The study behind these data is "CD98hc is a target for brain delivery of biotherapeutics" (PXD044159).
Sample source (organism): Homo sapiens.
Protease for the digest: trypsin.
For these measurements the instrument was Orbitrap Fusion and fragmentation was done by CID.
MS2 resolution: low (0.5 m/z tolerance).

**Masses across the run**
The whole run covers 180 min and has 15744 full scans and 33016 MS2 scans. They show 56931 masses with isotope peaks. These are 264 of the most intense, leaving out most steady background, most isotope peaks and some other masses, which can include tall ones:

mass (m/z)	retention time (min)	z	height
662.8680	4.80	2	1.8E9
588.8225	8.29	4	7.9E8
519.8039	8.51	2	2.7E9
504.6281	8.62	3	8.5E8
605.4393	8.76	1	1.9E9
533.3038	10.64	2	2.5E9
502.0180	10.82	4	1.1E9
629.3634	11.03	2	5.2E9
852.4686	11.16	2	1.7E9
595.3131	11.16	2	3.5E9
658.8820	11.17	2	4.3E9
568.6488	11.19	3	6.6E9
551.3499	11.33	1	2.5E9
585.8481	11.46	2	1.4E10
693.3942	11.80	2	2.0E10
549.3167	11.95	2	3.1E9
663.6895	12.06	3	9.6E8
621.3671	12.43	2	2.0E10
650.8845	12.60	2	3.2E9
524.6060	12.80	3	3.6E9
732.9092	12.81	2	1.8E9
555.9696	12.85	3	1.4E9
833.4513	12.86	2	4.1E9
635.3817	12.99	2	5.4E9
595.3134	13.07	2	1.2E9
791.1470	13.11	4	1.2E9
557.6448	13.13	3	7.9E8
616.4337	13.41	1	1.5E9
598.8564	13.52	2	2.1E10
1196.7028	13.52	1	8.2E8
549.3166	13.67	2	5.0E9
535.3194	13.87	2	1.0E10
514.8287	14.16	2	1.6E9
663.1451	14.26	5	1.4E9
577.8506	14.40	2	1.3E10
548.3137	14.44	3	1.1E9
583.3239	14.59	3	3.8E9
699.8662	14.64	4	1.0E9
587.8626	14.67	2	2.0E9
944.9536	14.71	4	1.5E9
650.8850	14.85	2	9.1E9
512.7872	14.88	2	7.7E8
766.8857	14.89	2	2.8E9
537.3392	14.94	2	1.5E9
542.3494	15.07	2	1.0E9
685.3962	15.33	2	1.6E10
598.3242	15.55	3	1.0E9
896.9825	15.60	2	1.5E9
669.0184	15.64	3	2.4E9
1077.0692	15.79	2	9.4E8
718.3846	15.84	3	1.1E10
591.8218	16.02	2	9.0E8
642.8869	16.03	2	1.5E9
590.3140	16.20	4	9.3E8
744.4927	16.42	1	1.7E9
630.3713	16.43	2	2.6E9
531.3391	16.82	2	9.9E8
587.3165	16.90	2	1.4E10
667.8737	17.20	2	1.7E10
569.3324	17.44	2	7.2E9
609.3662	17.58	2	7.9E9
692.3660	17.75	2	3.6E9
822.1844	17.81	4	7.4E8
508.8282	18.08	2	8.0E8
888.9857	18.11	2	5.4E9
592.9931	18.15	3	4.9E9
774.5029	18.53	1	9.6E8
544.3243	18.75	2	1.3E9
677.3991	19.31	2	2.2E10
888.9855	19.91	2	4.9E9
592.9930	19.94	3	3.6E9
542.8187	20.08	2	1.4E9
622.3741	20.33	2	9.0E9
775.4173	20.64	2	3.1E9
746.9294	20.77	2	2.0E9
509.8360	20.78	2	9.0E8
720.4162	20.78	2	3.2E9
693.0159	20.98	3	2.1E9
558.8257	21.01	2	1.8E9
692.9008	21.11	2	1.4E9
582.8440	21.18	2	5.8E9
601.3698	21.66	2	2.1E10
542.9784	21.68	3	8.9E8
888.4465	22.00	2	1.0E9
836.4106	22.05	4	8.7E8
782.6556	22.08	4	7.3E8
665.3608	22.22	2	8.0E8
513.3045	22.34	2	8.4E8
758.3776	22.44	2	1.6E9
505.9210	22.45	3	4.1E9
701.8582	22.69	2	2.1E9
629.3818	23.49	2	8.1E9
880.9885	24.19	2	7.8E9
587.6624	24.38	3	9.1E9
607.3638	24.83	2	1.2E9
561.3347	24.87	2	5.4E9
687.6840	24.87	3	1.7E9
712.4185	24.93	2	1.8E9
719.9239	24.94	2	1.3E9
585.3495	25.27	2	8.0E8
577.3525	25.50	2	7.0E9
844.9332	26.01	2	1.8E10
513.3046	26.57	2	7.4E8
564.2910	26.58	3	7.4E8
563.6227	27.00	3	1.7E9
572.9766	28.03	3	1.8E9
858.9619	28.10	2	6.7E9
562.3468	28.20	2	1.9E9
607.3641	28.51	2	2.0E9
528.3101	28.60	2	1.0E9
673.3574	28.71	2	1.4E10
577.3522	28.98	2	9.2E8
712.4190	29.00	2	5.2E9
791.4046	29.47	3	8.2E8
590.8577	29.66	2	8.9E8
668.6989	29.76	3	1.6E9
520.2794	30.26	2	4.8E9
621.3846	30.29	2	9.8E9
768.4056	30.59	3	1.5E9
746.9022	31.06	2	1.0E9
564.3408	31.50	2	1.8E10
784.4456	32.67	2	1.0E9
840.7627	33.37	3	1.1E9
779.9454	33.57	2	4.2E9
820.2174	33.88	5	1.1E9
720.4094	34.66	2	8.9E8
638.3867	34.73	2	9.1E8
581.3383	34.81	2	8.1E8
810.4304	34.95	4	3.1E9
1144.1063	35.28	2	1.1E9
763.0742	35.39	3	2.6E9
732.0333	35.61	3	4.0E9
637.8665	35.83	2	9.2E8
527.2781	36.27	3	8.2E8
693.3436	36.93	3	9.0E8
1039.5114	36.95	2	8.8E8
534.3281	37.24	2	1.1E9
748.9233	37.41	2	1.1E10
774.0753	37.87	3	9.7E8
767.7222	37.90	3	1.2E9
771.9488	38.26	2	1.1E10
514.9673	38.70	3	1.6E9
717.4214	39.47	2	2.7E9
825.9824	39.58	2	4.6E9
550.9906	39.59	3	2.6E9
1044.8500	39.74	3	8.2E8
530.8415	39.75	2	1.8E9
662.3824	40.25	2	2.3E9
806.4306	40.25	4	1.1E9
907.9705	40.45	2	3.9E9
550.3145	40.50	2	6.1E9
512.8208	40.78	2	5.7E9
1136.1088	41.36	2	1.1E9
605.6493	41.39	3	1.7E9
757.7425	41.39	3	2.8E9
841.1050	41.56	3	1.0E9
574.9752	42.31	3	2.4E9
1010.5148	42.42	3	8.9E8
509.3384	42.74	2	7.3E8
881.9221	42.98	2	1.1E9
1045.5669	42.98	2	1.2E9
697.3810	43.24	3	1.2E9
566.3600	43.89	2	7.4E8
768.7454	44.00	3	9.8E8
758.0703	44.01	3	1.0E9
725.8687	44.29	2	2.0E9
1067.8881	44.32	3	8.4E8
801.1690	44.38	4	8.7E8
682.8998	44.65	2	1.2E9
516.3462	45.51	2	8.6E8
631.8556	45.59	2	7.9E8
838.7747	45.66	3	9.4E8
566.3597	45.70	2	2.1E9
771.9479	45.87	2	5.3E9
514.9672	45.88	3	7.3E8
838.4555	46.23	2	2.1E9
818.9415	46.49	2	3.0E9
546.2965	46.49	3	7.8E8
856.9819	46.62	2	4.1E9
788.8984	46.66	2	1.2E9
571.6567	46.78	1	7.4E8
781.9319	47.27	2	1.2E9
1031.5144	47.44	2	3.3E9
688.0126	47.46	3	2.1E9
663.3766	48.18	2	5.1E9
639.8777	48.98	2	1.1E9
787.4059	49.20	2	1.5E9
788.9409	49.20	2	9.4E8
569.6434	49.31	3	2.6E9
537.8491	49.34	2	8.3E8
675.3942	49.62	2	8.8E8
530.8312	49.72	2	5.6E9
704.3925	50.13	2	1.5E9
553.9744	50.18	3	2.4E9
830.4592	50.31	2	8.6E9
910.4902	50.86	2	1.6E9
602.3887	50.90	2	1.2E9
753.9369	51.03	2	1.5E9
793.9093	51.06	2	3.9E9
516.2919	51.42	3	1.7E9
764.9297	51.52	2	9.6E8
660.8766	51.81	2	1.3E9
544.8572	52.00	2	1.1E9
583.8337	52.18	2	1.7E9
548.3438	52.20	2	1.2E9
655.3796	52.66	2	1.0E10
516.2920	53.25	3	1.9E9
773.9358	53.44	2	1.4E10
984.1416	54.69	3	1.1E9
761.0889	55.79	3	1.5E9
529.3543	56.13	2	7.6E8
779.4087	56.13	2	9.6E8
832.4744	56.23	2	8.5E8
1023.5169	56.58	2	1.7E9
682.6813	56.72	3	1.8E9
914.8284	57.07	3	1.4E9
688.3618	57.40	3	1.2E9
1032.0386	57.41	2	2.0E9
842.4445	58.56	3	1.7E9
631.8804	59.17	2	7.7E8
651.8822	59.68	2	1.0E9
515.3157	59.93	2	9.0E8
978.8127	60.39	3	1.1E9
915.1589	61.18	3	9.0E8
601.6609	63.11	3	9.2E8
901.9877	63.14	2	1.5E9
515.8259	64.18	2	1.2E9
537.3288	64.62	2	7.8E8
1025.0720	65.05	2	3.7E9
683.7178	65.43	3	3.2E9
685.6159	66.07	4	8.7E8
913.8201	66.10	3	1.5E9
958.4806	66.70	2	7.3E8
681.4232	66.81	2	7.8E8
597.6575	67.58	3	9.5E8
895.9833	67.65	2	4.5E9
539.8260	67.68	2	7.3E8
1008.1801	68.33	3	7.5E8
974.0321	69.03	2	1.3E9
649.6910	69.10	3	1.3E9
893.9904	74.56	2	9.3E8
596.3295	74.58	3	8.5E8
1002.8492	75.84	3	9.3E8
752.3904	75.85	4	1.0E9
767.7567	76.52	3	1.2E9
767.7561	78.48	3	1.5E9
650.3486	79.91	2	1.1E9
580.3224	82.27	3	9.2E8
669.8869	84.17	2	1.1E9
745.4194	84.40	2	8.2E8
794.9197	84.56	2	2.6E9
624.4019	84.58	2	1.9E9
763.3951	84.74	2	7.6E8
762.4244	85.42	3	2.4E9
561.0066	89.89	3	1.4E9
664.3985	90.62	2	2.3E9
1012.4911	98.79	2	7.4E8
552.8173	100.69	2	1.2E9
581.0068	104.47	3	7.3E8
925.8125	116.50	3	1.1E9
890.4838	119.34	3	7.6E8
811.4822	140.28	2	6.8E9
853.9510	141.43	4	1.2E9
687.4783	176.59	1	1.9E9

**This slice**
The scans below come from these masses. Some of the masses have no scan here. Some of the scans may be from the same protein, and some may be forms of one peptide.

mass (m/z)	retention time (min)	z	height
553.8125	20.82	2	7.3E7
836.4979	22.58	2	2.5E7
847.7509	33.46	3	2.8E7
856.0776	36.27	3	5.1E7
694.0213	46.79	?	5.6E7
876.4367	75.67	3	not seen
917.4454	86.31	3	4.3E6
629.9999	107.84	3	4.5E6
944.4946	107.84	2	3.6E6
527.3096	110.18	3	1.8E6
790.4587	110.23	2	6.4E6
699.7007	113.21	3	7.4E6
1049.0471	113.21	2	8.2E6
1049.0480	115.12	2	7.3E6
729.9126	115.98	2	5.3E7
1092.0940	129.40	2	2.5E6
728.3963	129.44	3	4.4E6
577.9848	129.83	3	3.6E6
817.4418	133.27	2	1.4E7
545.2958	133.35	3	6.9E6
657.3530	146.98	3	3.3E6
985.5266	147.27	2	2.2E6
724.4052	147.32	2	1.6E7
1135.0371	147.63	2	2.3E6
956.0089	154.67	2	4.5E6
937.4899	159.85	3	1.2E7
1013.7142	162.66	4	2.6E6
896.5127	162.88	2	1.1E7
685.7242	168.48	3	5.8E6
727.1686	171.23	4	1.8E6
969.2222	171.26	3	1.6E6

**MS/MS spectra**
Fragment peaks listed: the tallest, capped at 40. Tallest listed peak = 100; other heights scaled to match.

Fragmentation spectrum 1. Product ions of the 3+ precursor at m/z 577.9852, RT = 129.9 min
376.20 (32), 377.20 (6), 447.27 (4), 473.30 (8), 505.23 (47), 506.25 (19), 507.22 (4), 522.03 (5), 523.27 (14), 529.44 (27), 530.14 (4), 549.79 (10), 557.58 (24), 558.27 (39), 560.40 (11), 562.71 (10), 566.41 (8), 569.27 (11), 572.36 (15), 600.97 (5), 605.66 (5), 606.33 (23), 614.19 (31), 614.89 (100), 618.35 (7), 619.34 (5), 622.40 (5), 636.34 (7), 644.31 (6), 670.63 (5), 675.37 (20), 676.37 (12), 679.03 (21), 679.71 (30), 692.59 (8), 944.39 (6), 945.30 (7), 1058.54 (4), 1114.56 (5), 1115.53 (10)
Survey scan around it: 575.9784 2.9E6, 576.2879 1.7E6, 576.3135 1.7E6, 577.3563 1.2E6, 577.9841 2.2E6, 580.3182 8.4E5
First choice: (tmt)-DYYC(cam)ILGIEK(tmt) - very strong
Source protein: DnaJ homolog subfamily B member 4 (DNAJB4, Q9UDY4)
Ion assignments: 376.20: y1, 377.20: y1 M+1, 505.23: y2, 506.25: y2 M+1, 529.44: b6(2+), 558.27: b7(2+), 572.36: p-H2O(3+), 614.19: b8(2+), 618.35: y3, 675.37: y4, 679.03: b9(2+), 944.39: b5, 1114.56: b7

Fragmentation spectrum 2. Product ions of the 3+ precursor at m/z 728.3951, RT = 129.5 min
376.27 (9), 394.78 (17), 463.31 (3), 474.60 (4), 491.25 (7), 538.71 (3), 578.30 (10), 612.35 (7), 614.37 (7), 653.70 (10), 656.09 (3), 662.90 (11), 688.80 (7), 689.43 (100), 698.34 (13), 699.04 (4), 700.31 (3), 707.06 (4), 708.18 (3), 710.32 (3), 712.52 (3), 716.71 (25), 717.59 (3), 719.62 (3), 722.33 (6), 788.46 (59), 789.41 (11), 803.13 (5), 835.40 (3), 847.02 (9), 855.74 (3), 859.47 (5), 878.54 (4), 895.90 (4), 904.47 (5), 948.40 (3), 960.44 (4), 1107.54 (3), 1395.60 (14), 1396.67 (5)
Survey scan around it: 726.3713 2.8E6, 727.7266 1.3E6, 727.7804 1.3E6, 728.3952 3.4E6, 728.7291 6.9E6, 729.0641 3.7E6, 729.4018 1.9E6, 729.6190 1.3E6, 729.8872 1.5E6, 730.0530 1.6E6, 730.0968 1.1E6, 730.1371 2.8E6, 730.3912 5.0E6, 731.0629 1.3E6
First choice: (tmt)-EGFSGQIQFTAPLSDK(tmt) - very strong
Source protein: Synemin (SYNM, O15061)
Ion assignments: 376.27: y1, 394.78: y5(2+), 491.25: y2, 538.71: b8(2+), 578.30: y3, 612.35: b9(2+), 653.70: b10-H2O(2+), 662.90: b10(2+), 689.43: b11-H2O(2+), 698.34: b11(2+), 788.46: y5, 789.41: y5 M+1, 835.40: b6, 847.02: b14(2+), 859.47: y6, 948.40: b7, 960.44: y7, 1107.54: y8, 1395.60: b11, 1396.67: b11 M+1

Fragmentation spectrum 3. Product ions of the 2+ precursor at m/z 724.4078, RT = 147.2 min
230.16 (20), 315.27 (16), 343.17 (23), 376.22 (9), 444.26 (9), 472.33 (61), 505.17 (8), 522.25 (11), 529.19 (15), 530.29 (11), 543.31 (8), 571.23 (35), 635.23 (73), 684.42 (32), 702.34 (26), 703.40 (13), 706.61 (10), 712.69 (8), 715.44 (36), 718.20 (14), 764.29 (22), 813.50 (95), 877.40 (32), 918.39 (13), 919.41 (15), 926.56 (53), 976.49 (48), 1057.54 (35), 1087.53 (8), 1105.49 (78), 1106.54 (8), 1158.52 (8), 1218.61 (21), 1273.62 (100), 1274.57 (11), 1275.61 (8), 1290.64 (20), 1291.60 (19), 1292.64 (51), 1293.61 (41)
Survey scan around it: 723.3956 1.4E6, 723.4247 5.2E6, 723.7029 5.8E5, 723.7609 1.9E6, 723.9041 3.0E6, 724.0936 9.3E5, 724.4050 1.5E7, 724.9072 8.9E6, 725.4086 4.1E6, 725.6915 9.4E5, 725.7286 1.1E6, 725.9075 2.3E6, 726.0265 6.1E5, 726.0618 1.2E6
First choice: (tmt)-IEVIEIMTDR - very strong
Source protein: Heterogeneous nuclear ribonucleoprotein A1 (HNRNPA1, P09651) (or a close relative)
Ion assignments: 315.27: a1, 343.17: b1, 444.26: a2, 472.33: b2, 505.17: y4-NH3, 522.25: y4, 543.31: a3, 571.23: b3, 635.23: y5, 684.42: b4, 715.44: p-H2O(2+), 764.29: y6, 813.50: b5, 877.40: y7, 926.56: b6, 976.49: y8, 1057.54: b7, 1087.53: y9-H2O, 1105.49: y9, 1106.54: y9 M+1, 1158.52: b8, 1273.62: b9, 1274.57: b9 M+1

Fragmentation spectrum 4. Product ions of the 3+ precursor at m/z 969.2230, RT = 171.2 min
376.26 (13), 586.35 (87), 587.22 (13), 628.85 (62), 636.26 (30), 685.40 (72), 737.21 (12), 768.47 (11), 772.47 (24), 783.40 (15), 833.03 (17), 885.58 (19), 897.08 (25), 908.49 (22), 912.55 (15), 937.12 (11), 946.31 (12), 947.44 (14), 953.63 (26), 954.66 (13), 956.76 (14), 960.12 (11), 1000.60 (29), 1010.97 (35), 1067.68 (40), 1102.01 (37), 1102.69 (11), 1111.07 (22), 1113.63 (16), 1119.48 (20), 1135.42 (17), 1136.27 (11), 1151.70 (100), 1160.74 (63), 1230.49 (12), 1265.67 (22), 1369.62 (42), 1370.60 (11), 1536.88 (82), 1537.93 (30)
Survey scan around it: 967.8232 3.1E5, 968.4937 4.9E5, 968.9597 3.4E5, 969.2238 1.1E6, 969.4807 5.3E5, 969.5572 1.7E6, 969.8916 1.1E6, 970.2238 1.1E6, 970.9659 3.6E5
First choice: (tmt)-YQDTPGVEHIPVVQIDLSVPLK(tmt) - very strong
Source protein: AP-3 complex subunit delta-1 (AP3D1, O14617)
Ion assignments: 376.26: y1, 586.35: y3, 587.22: y3 M+1, 628.85: b9(2+), 636.26: b3, 685.40: y4, 737.21: b4, 772.47: y5, 783.40: b12(2+), 833.03: b13(2+), 885.58: y6, 897.08: b14(2+), 953.63: b15(2+), 1000.60: y7, 1010.97: b16(2+), 1067.68: b17(2+), 1102.01: b18-H2O(2+), 1111.07: b18(2+), 1113.63: y8, 1119.48: b8, 1135.42: y19(2+), 1151.70: b19-H2O(2+), 1160.74: b19(2+), 1265.67: b21(2+), 1369.62: b10, 1370.60: b10 M+1, 1536.88: y12, 1537.93: y12 M+1

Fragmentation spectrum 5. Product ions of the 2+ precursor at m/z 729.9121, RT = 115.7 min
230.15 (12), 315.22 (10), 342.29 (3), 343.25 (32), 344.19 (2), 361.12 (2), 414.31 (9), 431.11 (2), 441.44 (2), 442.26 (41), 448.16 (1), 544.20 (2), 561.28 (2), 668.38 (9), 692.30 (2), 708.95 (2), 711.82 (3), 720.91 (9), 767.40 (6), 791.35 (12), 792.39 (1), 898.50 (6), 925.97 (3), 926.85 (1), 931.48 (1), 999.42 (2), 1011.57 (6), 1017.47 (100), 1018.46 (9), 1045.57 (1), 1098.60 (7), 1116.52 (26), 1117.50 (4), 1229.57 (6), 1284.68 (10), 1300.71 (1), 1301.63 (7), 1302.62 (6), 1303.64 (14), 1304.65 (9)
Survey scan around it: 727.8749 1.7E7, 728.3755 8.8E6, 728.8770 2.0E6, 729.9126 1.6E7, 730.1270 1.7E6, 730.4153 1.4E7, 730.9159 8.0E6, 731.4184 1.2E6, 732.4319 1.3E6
First choice: (tmt)-LVPEVMLSGER - very strong
Source protein: Integrin alpha-7 (ITGA7, Q13683)
Ion assignments: 315.22: a1, 343.25: b1, 361.12: y3, 414.31: a2, 431.11: y4-NH3, 442.26: b2, 448.16: y4, 544.20: y5-NH3, 668.38: b4, 692.30: y6, 720.91: p-H2O(2+), 767.40: b5, 791.35: y7, 792.39: y7 M+1, 898.50: b6, 999.42: y9-H2O, 1011.57: b7, 1017.47: y9, 1018.46: y9 M+1, 1116.52: y10, 1117.50: y10 M+1, 1284.68: b10

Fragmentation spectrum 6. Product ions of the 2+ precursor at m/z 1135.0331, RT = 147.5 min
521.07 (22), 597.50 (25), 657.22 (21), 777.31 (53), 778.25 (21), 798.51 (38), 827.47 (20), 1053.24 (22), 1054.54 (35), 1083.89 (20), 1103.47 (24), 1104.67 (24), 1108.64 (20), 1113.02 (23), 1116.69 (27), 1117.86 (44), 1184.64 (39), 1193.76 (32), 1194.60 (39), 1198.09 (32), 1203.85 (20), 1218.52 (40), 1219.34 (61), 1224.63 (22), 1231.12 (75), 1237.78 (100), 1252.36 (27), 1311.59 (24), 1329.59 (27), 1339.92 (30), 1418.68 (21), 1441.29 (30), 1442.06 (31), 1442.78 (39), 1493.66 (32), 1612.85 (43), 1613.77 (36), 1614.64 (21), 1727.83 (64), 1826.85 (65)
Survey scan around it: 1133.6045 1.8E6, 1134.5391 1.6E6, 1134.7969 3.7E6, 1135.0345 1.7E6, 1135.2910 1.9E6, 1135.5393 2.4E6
First choice: (tmt)-GC(cam)SNEPYFGSLTALVC(cam)QH - weak
Source protein: Tensin-3 (TNS3, Q68CZ2), if the peptide is right
Ion assignments: 777.31: b5, 778.25: b5 M+1, 1184.64: b8, 1224.63: b9-NH3, 1311.59: b10-NH3

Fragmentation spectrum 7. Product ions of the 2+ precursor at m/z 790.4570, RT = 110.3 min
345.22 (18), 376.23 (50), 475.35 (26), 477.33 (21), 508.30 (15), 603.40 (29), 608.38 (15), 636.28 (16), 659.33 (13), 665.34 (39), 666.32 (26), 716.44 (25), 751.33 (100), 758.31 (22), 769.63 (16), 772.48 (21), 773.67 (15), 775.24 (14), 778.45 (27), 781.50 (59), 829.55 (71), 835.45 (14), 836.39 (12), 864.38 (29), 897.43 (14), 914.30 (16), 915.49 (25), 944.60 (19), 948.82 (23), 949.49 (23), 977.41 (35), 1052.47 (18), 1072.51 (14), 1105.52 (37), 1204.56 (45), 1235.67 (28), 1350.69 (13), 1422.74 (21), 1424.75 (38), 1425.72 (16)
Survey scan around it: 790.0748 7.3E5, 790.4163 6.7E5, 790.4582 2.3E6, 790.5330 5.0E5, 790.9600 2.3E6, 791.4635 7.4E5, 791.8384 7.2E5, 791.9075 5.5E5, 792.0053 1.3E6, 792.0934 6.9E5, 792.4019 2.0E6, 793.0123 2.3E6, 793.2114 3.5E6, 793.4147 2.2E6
First choice: (tmt)-DYQDLLQVK(tmt) - very strong
Source protein: Synemin (SYNM, O15061)
Ion assignments: 345.22: b1, 376.23: y1, 475.35: y2, 508.30: b2, 603.40: y3, 608.38: a3, 636.28: b3, 716.44: y4, 751.33: b4, 781.50: p-H2O(2+), 829.55: y5, 864.38: b5, 944.60: y6, 949.49: a6, 977.41: b6, 1072.51: y7, 1105.52: b7, 1204.56: b8, 1235.67: y8

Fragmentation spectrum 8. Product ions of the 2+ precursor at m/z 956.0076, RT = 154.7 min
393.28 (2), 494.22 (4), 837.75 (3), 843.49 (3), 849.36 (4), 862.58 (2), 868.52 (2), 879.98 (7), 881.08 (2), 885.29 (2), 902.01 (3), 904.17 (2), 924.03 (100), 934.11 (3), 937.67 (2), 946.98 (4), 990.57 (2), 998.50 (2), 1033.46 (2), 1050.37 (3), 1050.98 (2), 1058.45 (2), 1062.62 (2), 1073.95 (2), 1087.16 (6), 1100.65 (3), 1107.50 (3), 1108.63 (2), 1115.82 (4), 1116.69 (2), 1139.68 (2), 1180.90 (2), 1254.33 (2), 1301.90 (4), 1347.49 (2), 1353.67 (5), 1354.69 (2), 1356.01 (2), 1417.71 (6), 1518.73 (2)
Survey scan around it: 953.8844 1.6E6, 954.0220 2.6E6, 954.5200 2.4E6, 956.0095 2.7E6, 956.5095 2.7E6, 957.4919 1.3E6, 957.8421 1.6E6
First choice: (tmt)-YTPEEIAM(ox)ATVTALR - strong
Source protein: Fructose-bisphosphate aldolase C (ALDOC, P09972)
Ion assignments: 494.22: b2, 849.36: b5, 946.98: p-H2O(2+), 1033.46: b7, 1062.62: y10, 1417.71: y13, 1518.73: y14

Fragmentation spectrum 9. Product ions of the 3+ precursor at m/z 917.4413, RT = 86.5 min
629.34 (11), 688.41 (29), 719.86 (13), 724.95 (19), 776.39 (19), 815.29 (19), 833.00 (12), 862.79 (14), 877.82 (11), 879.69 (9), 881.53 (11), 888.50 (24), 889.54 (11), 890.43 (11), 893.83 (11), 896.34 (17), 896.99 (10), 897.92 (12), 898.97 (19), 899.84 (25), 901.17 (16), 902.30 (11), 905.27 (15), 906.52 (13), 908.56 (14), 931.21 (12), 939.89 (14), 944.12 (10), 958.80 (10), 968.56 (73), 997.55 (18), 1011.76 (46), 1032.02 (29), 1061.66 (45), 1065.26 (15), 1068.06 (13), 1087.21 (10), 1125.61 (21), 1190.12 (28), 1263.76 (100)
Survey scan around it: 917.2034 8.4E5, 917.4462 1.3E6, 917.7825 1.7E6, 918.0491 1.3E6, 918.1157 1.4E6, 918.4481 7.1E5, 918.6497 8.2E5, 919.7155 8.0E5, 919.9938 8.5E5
First choice: SHFEQWGTLTDC(cam)VVMRDPNTK(tmt) - very strong
Source protein: Heterogeneous nuclear ribonucleoprotein A1 (HNRNPA1, P09651) (or a close relative)
Ion assignments: 629.34: b5, 688.41: y4, 724.95: y10(2+), 815.29: b6, 833.00: y12(2+), 896.34: b15(2+), 939.89: y14(2+), 968.56: y15(2+), 1032.02: b17(2+), 1061.66: y16(2+), 1125.61: y17(2+), 1190.12: y18(2+), 1263.76: y19(2+)

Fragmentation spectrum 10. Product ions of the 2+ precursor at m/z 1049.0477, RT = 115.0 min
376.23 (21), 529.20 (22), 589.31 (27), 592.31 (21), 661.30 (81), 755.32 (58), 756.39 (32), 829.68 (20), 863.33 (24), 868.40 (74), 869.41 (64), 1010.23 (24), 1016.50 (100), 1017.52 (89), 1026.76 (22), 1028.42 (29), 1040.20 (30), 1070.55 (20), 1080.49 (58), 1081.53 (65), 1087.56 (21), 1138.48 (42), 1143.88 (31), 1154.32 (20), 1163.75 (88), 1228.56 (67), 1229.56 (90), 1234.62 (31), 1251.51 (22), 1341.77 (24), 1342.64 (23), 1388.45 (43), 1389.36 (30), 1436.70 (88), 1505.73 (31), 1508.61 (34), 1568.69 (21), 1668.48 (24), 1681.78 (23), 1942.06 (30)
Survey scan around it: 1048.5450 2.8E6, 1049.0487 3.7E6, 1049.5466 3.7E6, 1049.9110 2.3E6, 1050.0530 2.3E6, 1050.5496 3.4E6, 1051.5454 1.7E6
First choice: (tmt)-VC(cam)GDAMFQLQENVK(tmt) - very strong
Source protein: Integrin alpha-7 (ITGA7, Q13683)
Ion assignments: 376.23: y1, 529.20: b3-NH3, 589.31: y3, 661.30: b4, 863.33: b6, 1010.23: b7, 1040.20: p-H2O(2+), 1070.55: y7-NH3, 1087.56: y7, 1138.48: b8, 1234.62: y8, 1251.51: b9, 1436.70: y10, 1508.61: b11

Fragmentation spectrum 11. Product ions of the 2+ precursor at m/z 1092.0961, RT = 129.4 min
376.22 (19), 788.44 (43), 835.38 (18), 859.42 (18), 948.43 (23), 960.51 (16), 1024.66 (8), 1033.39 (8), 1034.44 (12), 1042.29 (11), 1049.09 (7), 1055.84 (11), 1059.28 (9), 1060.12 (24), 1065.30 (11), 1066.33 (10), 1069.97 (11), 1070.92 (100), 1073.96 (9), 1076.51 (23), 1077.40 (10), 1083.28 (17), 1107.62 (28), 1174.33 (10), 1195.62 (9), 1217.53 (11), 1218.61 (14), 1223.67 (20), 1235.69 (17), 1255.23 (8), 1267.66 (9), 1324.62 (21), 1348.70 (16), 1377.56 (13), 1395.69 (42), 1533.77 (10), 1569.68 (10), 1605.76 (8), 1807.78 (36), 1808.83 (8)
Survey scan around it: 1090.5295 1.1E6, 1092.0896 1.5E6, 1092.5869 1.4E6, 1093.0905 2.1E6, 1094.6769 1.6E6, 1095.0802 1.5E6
Same neutral mass as scan 2, at another charge and at about the same time. Shared peaks include scan 2's b6, b7, b11, y1, y5, y6, y7 and y8.
First choice: (tmt)-EGFSGQIQFTAPLSDK(tmt) - very strong
Source protein: Synemin (SYNM, O15061)
Ion assignments: 376.22: y1, 788.44: y5, 835.38: b6, 859.42: y6, 948.43: b7, 960.51: y7, 1076.51: b8, 1077.40: b8 M+1, 1083.28: p-H2O(2+), 1107.62: y8, 1195.62: a9, 1217.53: y9-H2O, 1218.61: y9-NH3, 1223.67: b9, 1235.69: y9, 1324.62: b10, 1348.70: y10, 1377.56: b11-H2O, 1395.69: b11, 1533.77: y12, 1605.76: b13, 1807.78: b15, 1808.83: b15 M+1

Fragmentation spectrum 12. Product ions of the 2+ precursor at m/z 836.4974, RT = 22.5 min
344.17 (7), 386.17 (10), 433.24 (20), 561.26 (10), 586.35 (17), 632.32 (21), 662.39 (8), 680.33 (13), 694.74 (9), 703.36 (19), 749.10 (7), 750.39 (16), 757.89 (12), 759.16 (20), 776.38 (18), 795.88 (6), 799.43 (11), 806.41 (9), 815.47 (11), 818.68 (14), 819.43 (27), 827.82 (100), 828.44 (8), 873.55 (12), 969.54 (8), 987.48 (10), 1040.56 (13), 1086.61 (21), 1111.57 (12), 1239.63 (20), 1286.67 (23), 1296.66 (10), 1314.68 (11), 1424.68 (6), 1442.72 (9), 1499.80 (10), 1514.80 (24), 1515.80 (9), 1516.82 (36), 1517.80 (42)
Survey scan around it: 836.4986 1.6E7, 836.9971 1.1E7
First choice: (tmt)-RAEVNGLAAQGK(tmt) - very strong
Source protein: Fructose-bisphosphate aldolase C (ALDOC, P09972)
Ion assignments: 386.17: b1, 433.24: y2, 561.26: y3, 586.35: b3, 632.32: y4, 703.36: y5, 799.43: b5, 827.82: p-H2O(2+), 873.55: y7, 969.54: b7, 987.48: y8, 1040.56: b8, 1086.61: y9, 1111.57: b9, 1239.63: b10, 1286.67: y11, 1296.66: b11

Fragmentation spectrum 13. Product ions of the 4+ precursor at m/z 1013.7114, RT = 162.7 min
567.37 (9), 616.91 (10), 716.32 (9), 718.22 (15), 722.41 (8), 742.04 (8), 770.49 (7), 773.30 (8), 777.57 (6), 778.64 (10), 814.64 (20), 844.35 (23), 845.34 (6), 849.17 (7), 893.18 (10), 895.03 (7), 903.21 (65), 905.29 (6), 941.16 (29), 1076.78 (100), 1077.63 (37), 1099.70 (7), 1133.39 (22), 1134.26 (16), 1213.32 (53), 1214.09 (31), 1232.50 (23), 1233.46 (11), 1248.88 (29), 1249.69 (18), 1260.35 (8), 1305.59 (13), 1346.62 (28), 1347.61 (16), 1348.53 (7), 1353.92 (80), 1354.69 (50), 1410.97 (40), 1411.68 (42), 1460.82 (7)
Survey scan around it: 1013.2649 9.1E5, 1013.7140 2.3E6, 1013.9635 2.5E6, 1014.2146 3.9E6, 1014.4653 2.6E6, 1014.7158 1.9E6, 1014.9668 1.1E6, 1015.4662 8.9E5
First choice: (tmt)-GDQDAGAC(cam)EVNPLAC(cam)LPQAAAC(cam)APDLPAFSHGGFSHN - strong
Source protein: Amine oxidase [copper-containing] 3 (AOC3, Q16853)
Ion assignments: 567.37: b9(2+), 616.91: b10(2+), 716.32: b5, 718.22: y21(3+), 722.41: b12(2+), 742.04: y14(2+), 773.30: b6, 777.57: y15(2+), 814.64: b14(2+), 844.35: b7, 845.34: b7 M+1, 893.18: y17(2+), 903.21: y26(3+), 941.16: y27(3+), 1076.78: y21(2+), 1133.39: b9, 1134.26: b9 M+1, 1213.32: y23(2+), 1232.50: b10, 1233.46: b10 M+1, 1248.88: y24(2+), 1305.59: y25(2+), 1346.62: b11, 1347.61: b11 M+1, 1353.92: y26(2+), 1410.97: y27(2+)

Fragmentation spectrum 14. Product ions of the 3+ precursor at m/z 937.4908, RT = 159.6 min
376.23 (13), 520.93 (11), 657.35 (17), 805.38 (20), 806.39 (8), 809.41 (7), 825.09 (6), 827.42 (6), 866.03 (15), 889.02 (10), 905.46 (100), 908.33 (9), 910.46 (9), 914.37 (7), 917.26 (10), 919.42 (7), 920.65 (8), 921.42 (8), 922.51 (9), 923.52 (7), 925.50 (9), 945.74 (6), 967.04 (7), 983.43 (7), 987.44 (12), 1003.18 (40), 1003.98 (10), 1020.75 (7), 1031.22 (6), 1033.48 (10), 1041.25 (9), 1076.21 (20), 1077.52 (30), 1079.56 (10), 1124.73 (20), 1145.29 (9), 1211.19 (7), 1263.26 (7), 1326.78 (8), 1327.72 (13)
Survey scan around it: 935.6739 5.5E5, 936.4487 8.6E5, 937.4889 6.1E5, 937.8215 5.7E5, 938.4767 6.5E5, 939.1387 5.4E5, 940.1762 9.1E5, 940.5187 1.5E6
First choice: (tmt)-C(cam)FVLSQDLAIRDELDGGEWK(tmt) as its M+1 isotope - very strong
Source protein: Integrin alpha-7 (ITGA7, Q13683)
Ion assignments: 376.23: y1, 805.38: y5, 806.39: y5 M+1, 809.41: y12(2+), 866.03: y13(2+), 889.02: b13(2+), 914.37: y14-H2O(2+), 920.65: y6, 945.74: b14(2+), 987.44: y15(2+), 1003.18: b15(2+), 1031.22: y16(2+), 1033.48: y7, 1079.56: b7, 1124.73: b18(2+)

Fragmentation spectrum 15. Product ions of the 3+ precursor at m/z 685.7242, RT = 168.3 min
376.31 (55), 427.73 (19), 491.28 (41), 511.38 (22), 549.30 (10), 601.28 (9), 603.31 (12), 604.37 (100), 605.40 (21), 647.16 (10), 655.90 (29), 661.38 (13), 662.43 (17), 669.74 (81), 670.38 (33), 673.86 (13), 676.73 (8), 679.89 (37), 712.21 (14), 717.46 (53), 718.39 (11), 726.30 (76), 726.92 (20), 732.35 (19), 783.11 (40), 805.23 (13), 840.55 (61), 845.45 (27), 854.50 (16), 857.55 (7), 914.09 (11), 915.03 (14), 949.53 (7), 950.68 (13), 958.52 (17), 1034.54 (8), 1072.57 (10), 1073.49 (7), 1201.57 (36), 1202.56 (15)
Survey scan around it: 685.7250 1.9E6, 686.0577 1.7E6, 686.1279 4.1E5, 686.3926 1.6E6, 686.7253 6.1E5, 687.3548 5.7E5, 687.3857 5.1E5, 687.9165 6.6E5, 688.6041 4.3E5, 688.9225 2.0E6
First choice: (tmt)-EIMEILNEHLLDK(tmt) - very strong
Source protein: WASH complex subunit 4 (WASHC4, Q2M389)
Ion assignments: 376.31: y1, 427.73: y5(2+), 491.28: y2, 549.30: y7(2+), 601.28: b8(2+), 603.31: b3, 604.37: y3, 605.40: y3 M+1, 662.43: y9(2+), 669.74: b9(2+), 679.89: p-H2O(3+), 717.46: y4, 718.39: y4 M+1, 726.30: b10(2+), 732.35: b4, 783.11: b11(2+), 840.55: b12(2+), 845.45: b5, 854.50: y5, 958.52: b6, 1072.57: b7, 1073.49: b7 M+1, 1201.57: b8, 1202.56: b8 M+1

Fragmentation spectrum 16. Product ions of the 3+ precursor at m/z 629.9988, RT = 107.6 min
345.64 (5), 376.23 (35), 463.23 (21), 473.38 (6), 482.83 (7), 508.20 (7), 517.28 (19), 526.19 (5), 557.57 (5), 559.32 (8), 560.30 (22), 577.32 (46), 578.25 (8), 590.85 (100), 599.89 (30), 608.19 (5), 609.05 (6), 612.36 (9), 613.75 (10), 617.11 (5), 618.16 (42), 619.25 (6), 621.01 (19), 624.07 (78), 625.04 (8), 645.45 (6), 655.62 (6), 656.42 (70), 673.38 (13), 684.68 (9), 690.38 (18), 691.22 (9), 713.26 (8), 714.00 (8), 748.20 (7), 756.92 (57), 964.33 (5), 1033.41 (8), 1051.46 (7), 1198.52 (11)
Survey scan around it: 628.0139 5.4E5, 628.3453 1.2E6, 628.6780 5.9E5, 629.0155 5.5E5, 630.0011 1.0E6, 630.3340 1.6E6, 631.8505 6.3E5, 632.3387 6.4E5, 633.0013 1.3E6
First choice: (tmt)-AGDAFGDTSFLNSK(tmt) - very strong
Source protein: Cdc42 effector protein 4 (CDC42EP4, Q9H3Q1)
Ion assignments: 345.64: y4(2+), 376.23: y1, 463.23: y2, 482.83: b8(2+), 517.28: b9-H2O(2+), 559.32: y3-H2O, 560.30: y3-NH3, 577.32: y3, 578.25: y3 M+1, 590.85: b10-H2O(2+), 599.89: b10(2+), 624.07: p-H2O(3+), 656.42: b11(2+), 690.38: y4, 691.22: y4 M+1, 713.26: b12(2+), 756.92: b13(2+), 964.33: b8, 1033.41: b9-H2O, 1051.46: b9, 1198.52: b10

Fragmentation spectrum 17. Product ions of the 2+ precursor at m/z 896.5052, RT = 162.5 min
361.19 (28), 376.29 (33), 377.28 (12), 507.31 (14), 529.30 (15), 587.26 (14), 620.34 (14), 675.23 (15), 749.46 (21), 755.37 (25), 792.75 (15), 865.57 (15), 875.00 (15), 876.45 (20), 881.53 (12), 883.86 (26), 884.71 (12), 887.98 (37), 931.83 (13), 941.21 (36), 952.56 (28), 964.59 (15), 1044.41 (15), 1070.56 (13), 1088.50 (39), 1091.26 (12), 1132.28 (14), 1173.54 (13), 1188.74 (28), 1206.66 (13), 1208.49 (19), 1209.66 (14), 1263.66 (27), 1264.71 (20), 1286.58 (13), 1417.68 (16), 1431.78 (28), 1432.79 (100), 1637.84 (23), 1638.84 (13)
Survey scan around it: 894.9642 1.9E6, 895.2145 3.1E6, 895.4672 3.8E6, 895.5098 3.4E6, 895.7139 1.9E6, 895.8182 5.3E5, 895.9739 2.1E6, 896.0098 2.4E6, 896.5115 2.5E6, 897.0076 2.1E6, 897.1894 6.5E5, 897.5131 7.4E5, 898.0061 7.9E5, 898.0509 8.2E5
First choice: (tmt)-MPELETLEIMK(tmt) - very strong
Source protein: Pyruvate dehydrogenase phosphatase regulatory subunit, mitochondrial (PDPR, Q8NCN5)
Ion assignments: 361.19: b1, 376.29: y1, 377.28: y1 M+1, 507.31: y2, 587.26: b3, 620.34: y3, 749.46: y4, 887.98: p-H2O(2+), 1188.74: y8-NH3, 1431.78: y10

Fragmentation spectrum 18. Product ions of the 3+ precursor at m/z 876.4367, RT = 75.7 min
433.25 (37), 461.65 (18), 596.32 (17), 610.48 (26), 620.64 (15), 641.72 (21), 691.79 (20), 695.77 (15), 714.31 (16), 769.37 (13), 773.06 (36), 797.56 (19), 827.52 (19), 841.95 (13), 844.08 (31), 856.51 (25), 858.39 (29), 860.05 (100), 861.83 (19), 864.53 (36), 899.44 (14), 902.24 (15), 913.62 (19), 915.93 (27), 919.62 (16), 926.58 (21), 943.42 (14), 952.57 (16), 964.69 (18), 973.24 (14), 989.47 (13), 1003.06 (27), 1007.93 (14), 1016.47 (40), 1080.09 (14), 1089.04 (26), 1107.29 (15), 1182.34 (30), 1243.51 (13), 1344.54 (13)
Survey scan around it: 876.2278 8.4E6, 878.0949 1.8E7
First choice: (tmt)-GFLGSGYSSSATTQQENSYGK(tmt) - strong
Source protein: Synemin (SYNM, O15061)
Ion assignments: 433.25: y2, 596.32: y3, 797.56: y5, 915.93: b16(2+), 926.58: y6, 973.24: b17(2+), 1016.47: b18(2+), 1243.51: b11, 1344.54: b12

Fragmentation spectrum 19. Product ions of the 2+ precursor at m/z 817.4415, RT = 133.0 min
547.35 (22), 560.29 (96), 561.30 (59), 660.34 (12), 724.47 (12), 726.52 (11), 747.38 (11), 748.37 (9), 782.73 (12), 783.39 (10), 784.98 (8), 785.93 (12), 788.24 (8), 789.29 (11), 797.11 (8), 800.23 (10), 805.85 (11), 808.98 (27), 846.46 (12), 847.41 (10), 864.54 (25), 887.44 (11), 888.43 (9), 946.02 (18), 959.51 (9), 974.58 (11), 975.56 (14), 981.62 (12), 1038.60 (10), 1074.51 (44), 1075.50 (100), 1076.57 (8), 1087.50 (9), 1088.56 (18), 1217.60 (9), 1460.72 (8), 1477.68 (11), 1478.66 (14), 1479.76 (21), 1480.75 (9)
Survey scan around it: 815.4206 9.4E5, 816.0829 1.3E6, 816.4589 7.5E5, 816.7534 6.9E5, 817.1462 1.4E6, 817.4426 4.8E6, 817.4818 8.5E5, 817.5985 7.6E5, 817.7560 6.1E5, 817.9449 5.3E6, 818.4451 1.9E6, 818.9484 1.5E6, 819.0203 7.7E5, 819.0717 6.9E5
First choice: (tmt)-GMELSVLDSLNAR - very strong
Source protein: AP-3 complex subunit delta-1 (AP3D1, O14617)
Ion assignments: 547.35: b3, 560.29: y5, 660.34: b4, 747.38: b5, 846.46: b6, 887.44: y8, 959.51: b7, 974.58: y9, 1074.51: b8, 1087.50: y10

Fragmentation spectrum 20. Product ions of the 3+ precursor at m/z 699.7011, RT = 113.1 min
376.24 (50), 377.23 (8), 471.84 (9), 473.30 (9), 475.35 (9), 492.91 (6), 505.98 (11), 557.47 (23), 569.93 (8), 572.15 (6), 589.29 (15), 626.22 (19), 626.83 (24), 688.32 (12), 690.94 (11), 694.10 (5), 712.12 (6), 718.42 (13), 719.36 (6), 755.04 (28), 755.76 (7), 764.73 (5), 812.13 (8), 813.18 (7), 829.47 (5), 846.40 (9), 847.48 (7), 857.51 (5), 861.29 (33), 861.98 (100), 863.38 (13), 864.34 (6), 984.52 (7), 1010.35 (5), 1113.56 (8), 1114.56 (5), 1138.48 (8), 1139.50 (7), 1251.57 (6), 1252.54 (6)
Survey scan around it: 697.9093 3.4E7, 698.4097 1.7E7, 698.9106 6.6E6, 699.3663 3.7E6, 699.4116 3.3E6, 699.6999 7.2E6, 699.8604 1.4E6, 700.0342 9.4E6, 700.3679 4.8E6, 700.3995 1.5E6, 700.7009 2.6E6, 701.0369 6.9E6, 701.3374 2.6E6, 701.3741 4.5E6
The same neutral mass as scan 10, at another charge, but 2 min earlier. Recurring here: scan 10's b6, b7, b8, b9, y1 and y3.
First choice: (tmt)-VC(cam)GDAMFQLQENVK(tmt) - very strong
Source protein: Integrin alpha-7 (ITGA7, Q13683)
Ion assignments: 376.24: y1, 377.23: y1 M+1, 475.35: y2, 505.98: b7(2+), 569.93: b8(2+), 589.29: y3, 626.22: b9(2+), 718.42: y4, 719.36: y4 M+1, 755.04: b11(2+), 812.13: b12(2+), 829.47: y5-NH3, 846.40: y5, 861.29: b13(2+), 863.38: b6, 864.34: b6 M+1, 1010.35: b7, 1138.48: b8, 1139.50: b8 M+1, 1251.57: b9

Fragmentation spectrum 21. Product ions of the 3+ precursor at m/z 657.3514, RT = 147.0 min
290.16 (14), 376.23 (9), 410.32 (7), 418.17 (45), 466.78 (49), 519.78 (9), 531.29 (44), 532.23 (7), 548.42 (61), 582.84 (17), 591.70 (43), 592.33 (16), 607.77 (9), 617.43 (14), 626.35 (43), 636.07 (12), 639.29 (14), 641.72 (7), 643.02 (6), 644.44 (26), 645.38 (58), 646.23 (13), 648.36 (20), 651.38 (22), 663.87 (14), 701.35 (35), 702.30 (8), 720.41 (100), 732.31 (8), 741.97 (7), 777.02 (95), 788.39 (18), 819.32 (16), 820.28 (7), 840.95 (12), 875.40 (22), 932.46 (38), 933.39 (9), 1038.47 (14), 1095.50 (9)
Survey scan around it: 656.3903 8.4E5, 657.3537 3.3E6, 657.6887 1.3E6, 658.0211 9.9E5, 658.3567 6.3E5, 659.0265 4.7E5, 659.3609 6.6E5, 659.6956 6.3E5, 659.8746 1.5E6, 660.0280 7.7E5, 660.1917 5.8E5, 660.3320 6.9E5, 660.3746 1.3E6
First choice: (tmt)-SLPEYLYSSGLLQDR - very strong
Source protein: Acyl-coenzyme A thioesterase MBLAC2 (MBLAC2, Q68D91)
Ion assignments: 290.16: y2, 410.32: b5(2+), 418.17: y3, 466.78: b6(2+), 519.78: y9(2+), 531.29: y4, 532.23: y4 M+1, 548.42: b7(2+), 582.84: b8-H2O(2+), 591.70: b8(2+), 626.35: b9-H2O(2+) or y5-H2O, 644.44: y5, 651.38: p-H2O(3+), 663.87: b10(2+), 701.35: y6, 702.30: y6 M+1, 720.41: b11(2+), 777.02: b12(2+), 788.39: y7, 819.32: b5, 820.28: b5 M+1, 840.95: b13(2+), 875.40: y8, 932.46: b6, 933.39: b6 M+1, 1038.47: y9, 1095.50: b7

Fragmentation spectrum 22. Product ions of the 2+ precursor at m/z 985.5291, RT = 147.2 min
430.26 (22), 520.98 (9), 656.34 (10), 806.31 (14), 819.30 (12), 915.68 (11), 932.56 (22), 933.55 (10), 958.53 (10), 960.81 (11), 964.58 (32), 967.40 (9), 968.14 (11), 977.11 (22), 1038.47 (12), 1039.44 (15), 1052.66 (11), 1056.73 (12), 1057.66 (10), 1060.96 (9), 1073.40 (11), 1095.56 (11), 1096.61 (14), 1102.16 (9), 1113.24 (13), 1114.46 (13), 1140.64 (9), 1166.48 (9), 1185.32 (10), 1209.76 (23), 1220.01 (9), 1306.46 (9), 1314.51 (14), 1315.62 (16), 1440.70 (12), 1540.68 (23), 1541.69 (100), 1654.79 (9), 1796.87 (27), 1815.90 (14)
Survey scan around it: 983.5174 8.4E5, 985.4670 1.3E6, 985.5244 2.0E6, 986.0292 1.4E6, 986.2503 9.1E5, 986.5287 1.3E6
The same neutral mass as scan 21, at another charge and at about the same time. Recurring here: that scan's b5, b6, b7 and y9.
First choice: (tmt)-SLPEYLYSSGLLQDR - strong
Source protein: Acyl-coenzyme A thioesterase MBLAC2 (MBLAC2, Q68D91)
Ion assignments: 430.26: b2, 656.34: b4, 819.30: b5, 932.56: b6, 933.55: b6 M+1, 1038.47: y9, 1095.56: b7, 1314.51: y11, 1540.68: y13

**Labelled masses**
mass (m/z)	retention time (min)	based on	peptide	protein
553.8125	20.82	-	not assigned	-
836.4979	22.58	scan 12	(tmt)-RAEVNGLAAQGK(tmt)	ALDOC
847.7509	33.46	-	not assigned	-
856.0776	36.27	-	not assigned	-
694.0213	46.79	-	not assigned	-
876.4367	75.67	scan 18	(tmt)-GFLGSGYSSSATTQQENSYGK(tmt)	SYNM
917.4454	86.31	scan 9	SHFEQWGTLTDC(cam)VVMRDPNTK(tmt)	HNRNPA1 (or a close relative)
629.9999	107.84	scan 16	(tmt)-AGDAFGDTSFLNSK(tmt)	CDC42EP4
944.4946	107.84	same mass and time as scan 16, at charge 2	(tmt)-AGDAFGDTSFLNSK(tmt)	CDC42EP4
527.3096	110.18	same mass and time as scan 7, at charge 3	(tmt)-DYQDLLQVK(tmt)	SYNM
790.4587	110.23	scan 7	(tmt)-DYQDLLQVK(tmt)	SYNM
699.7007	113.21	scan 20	(tmt)-VC(cam)GDAMFQLQENVK(tmt)	ITGA7
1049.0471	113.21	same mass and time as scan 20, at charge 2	(tmt)-VC(cam)GDAMFQLQENVK(tmt)	ITGA7
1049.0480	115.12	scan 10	(tmt)-VC(cam)GDAMFQLQENVK(tmt)	ITGA7
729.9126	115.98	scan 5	(tmt)-LVPEVMLSGER	ITGA7
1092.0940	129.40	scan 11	(tmt)-EGFSGQIQFTAPLSDK(tmt)	SYNM
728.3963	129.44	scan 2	(tmt)-EGFSGQIQFTAPLSDK(tmt)	SYNM
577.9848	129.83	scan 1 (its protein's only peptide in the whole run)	(tmt)-DYYC(cam)ILGIEK(tmt)	DNAJB4 (rests on one peptide)
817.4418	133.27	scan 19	(tmt)-GMELSVLDSLNAR	AP3D1
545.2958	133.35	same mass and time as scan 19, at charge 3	(tmt)-GMELSVLDSLNAR	AP3D1
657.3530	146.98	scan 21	(tmt)-SLPEYLYSSGLLQDR	MBLAC2
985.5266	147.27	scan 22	(tmt)-SLPEYLYSSGLLQDR	MBLAC2
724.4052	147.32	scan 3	(tmt)-IEVIEIMTDR	HNRNPA1 (or a close relative)
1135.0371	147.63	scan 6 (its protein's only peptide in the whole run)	(tmt)-GC(cam)SNEPYFGSLTALVC(cam)QH (uncertain)	TNS3, if the peptide is right (rests on one peptide)
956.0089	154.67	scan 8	(tmt)-YTPEEIAM(ox)ATVTALR	ALDOC
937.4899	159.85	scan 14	(tmt)-C(cam)FVLSQDLAIRDELDGGEWK(tmt) as its M+1 isotope	ITGA7
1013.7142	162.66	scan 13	(tmt)-GDQDAGAC(cam)EVNPLAC(cam)LPQAAAC(cam)APDLPAFSHGGFSHN	AOC3
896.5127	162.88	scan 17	(tmt)-MPELETLEIMK(tmt)	PDPR
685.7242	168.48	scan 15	(tmt)-EIMEILNEHLLDK(tmt)	WASHC4
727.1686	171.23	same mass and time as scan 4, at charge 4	(tmt)-YQDTPGVEHIPVVQIDLSVPLK(tmt)	AP3D1
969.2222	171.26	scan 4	(tmt)-YQDTPGVEHIPVVQIDLSVPLK(tmt)	AP3D1

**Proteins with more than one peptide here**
- Scans 2, 7, 11 and 18: 3 peptides of Synemin (SYNM, O15061). These scans cover residues 293-301, 397-417 and 1271-1286 of its 1565 residues.
- Scans 3 and 9: 2 peptides of Heterogeneous nuclear ribonucleoprotein A1 (HNRNPA1, P09651). These scans cover residues 32-52 and 131-140 of its 372 residues. Each could also come from a close relative.
- Scans 4 and 19: 2 peptides of AP-3 complex subunit delta-1 (AP3D1, O14617). These scans cover residues 693-714 and 963-975 of its 1153 residues.
- Scans 5, 10, 14 and 20: 3 peptides of Integrin alpha-7 (ITGA7, Q13683). These scans cover residues 163-182, 349-359 and 614-627 of its 1181 residues.
- Scans 8 and 12: 2 peptides of Fructose-bisphosphate aldolase C (ALDOC, P09972). These scans cover residues 244-258 and 331-342 of its 364 residues.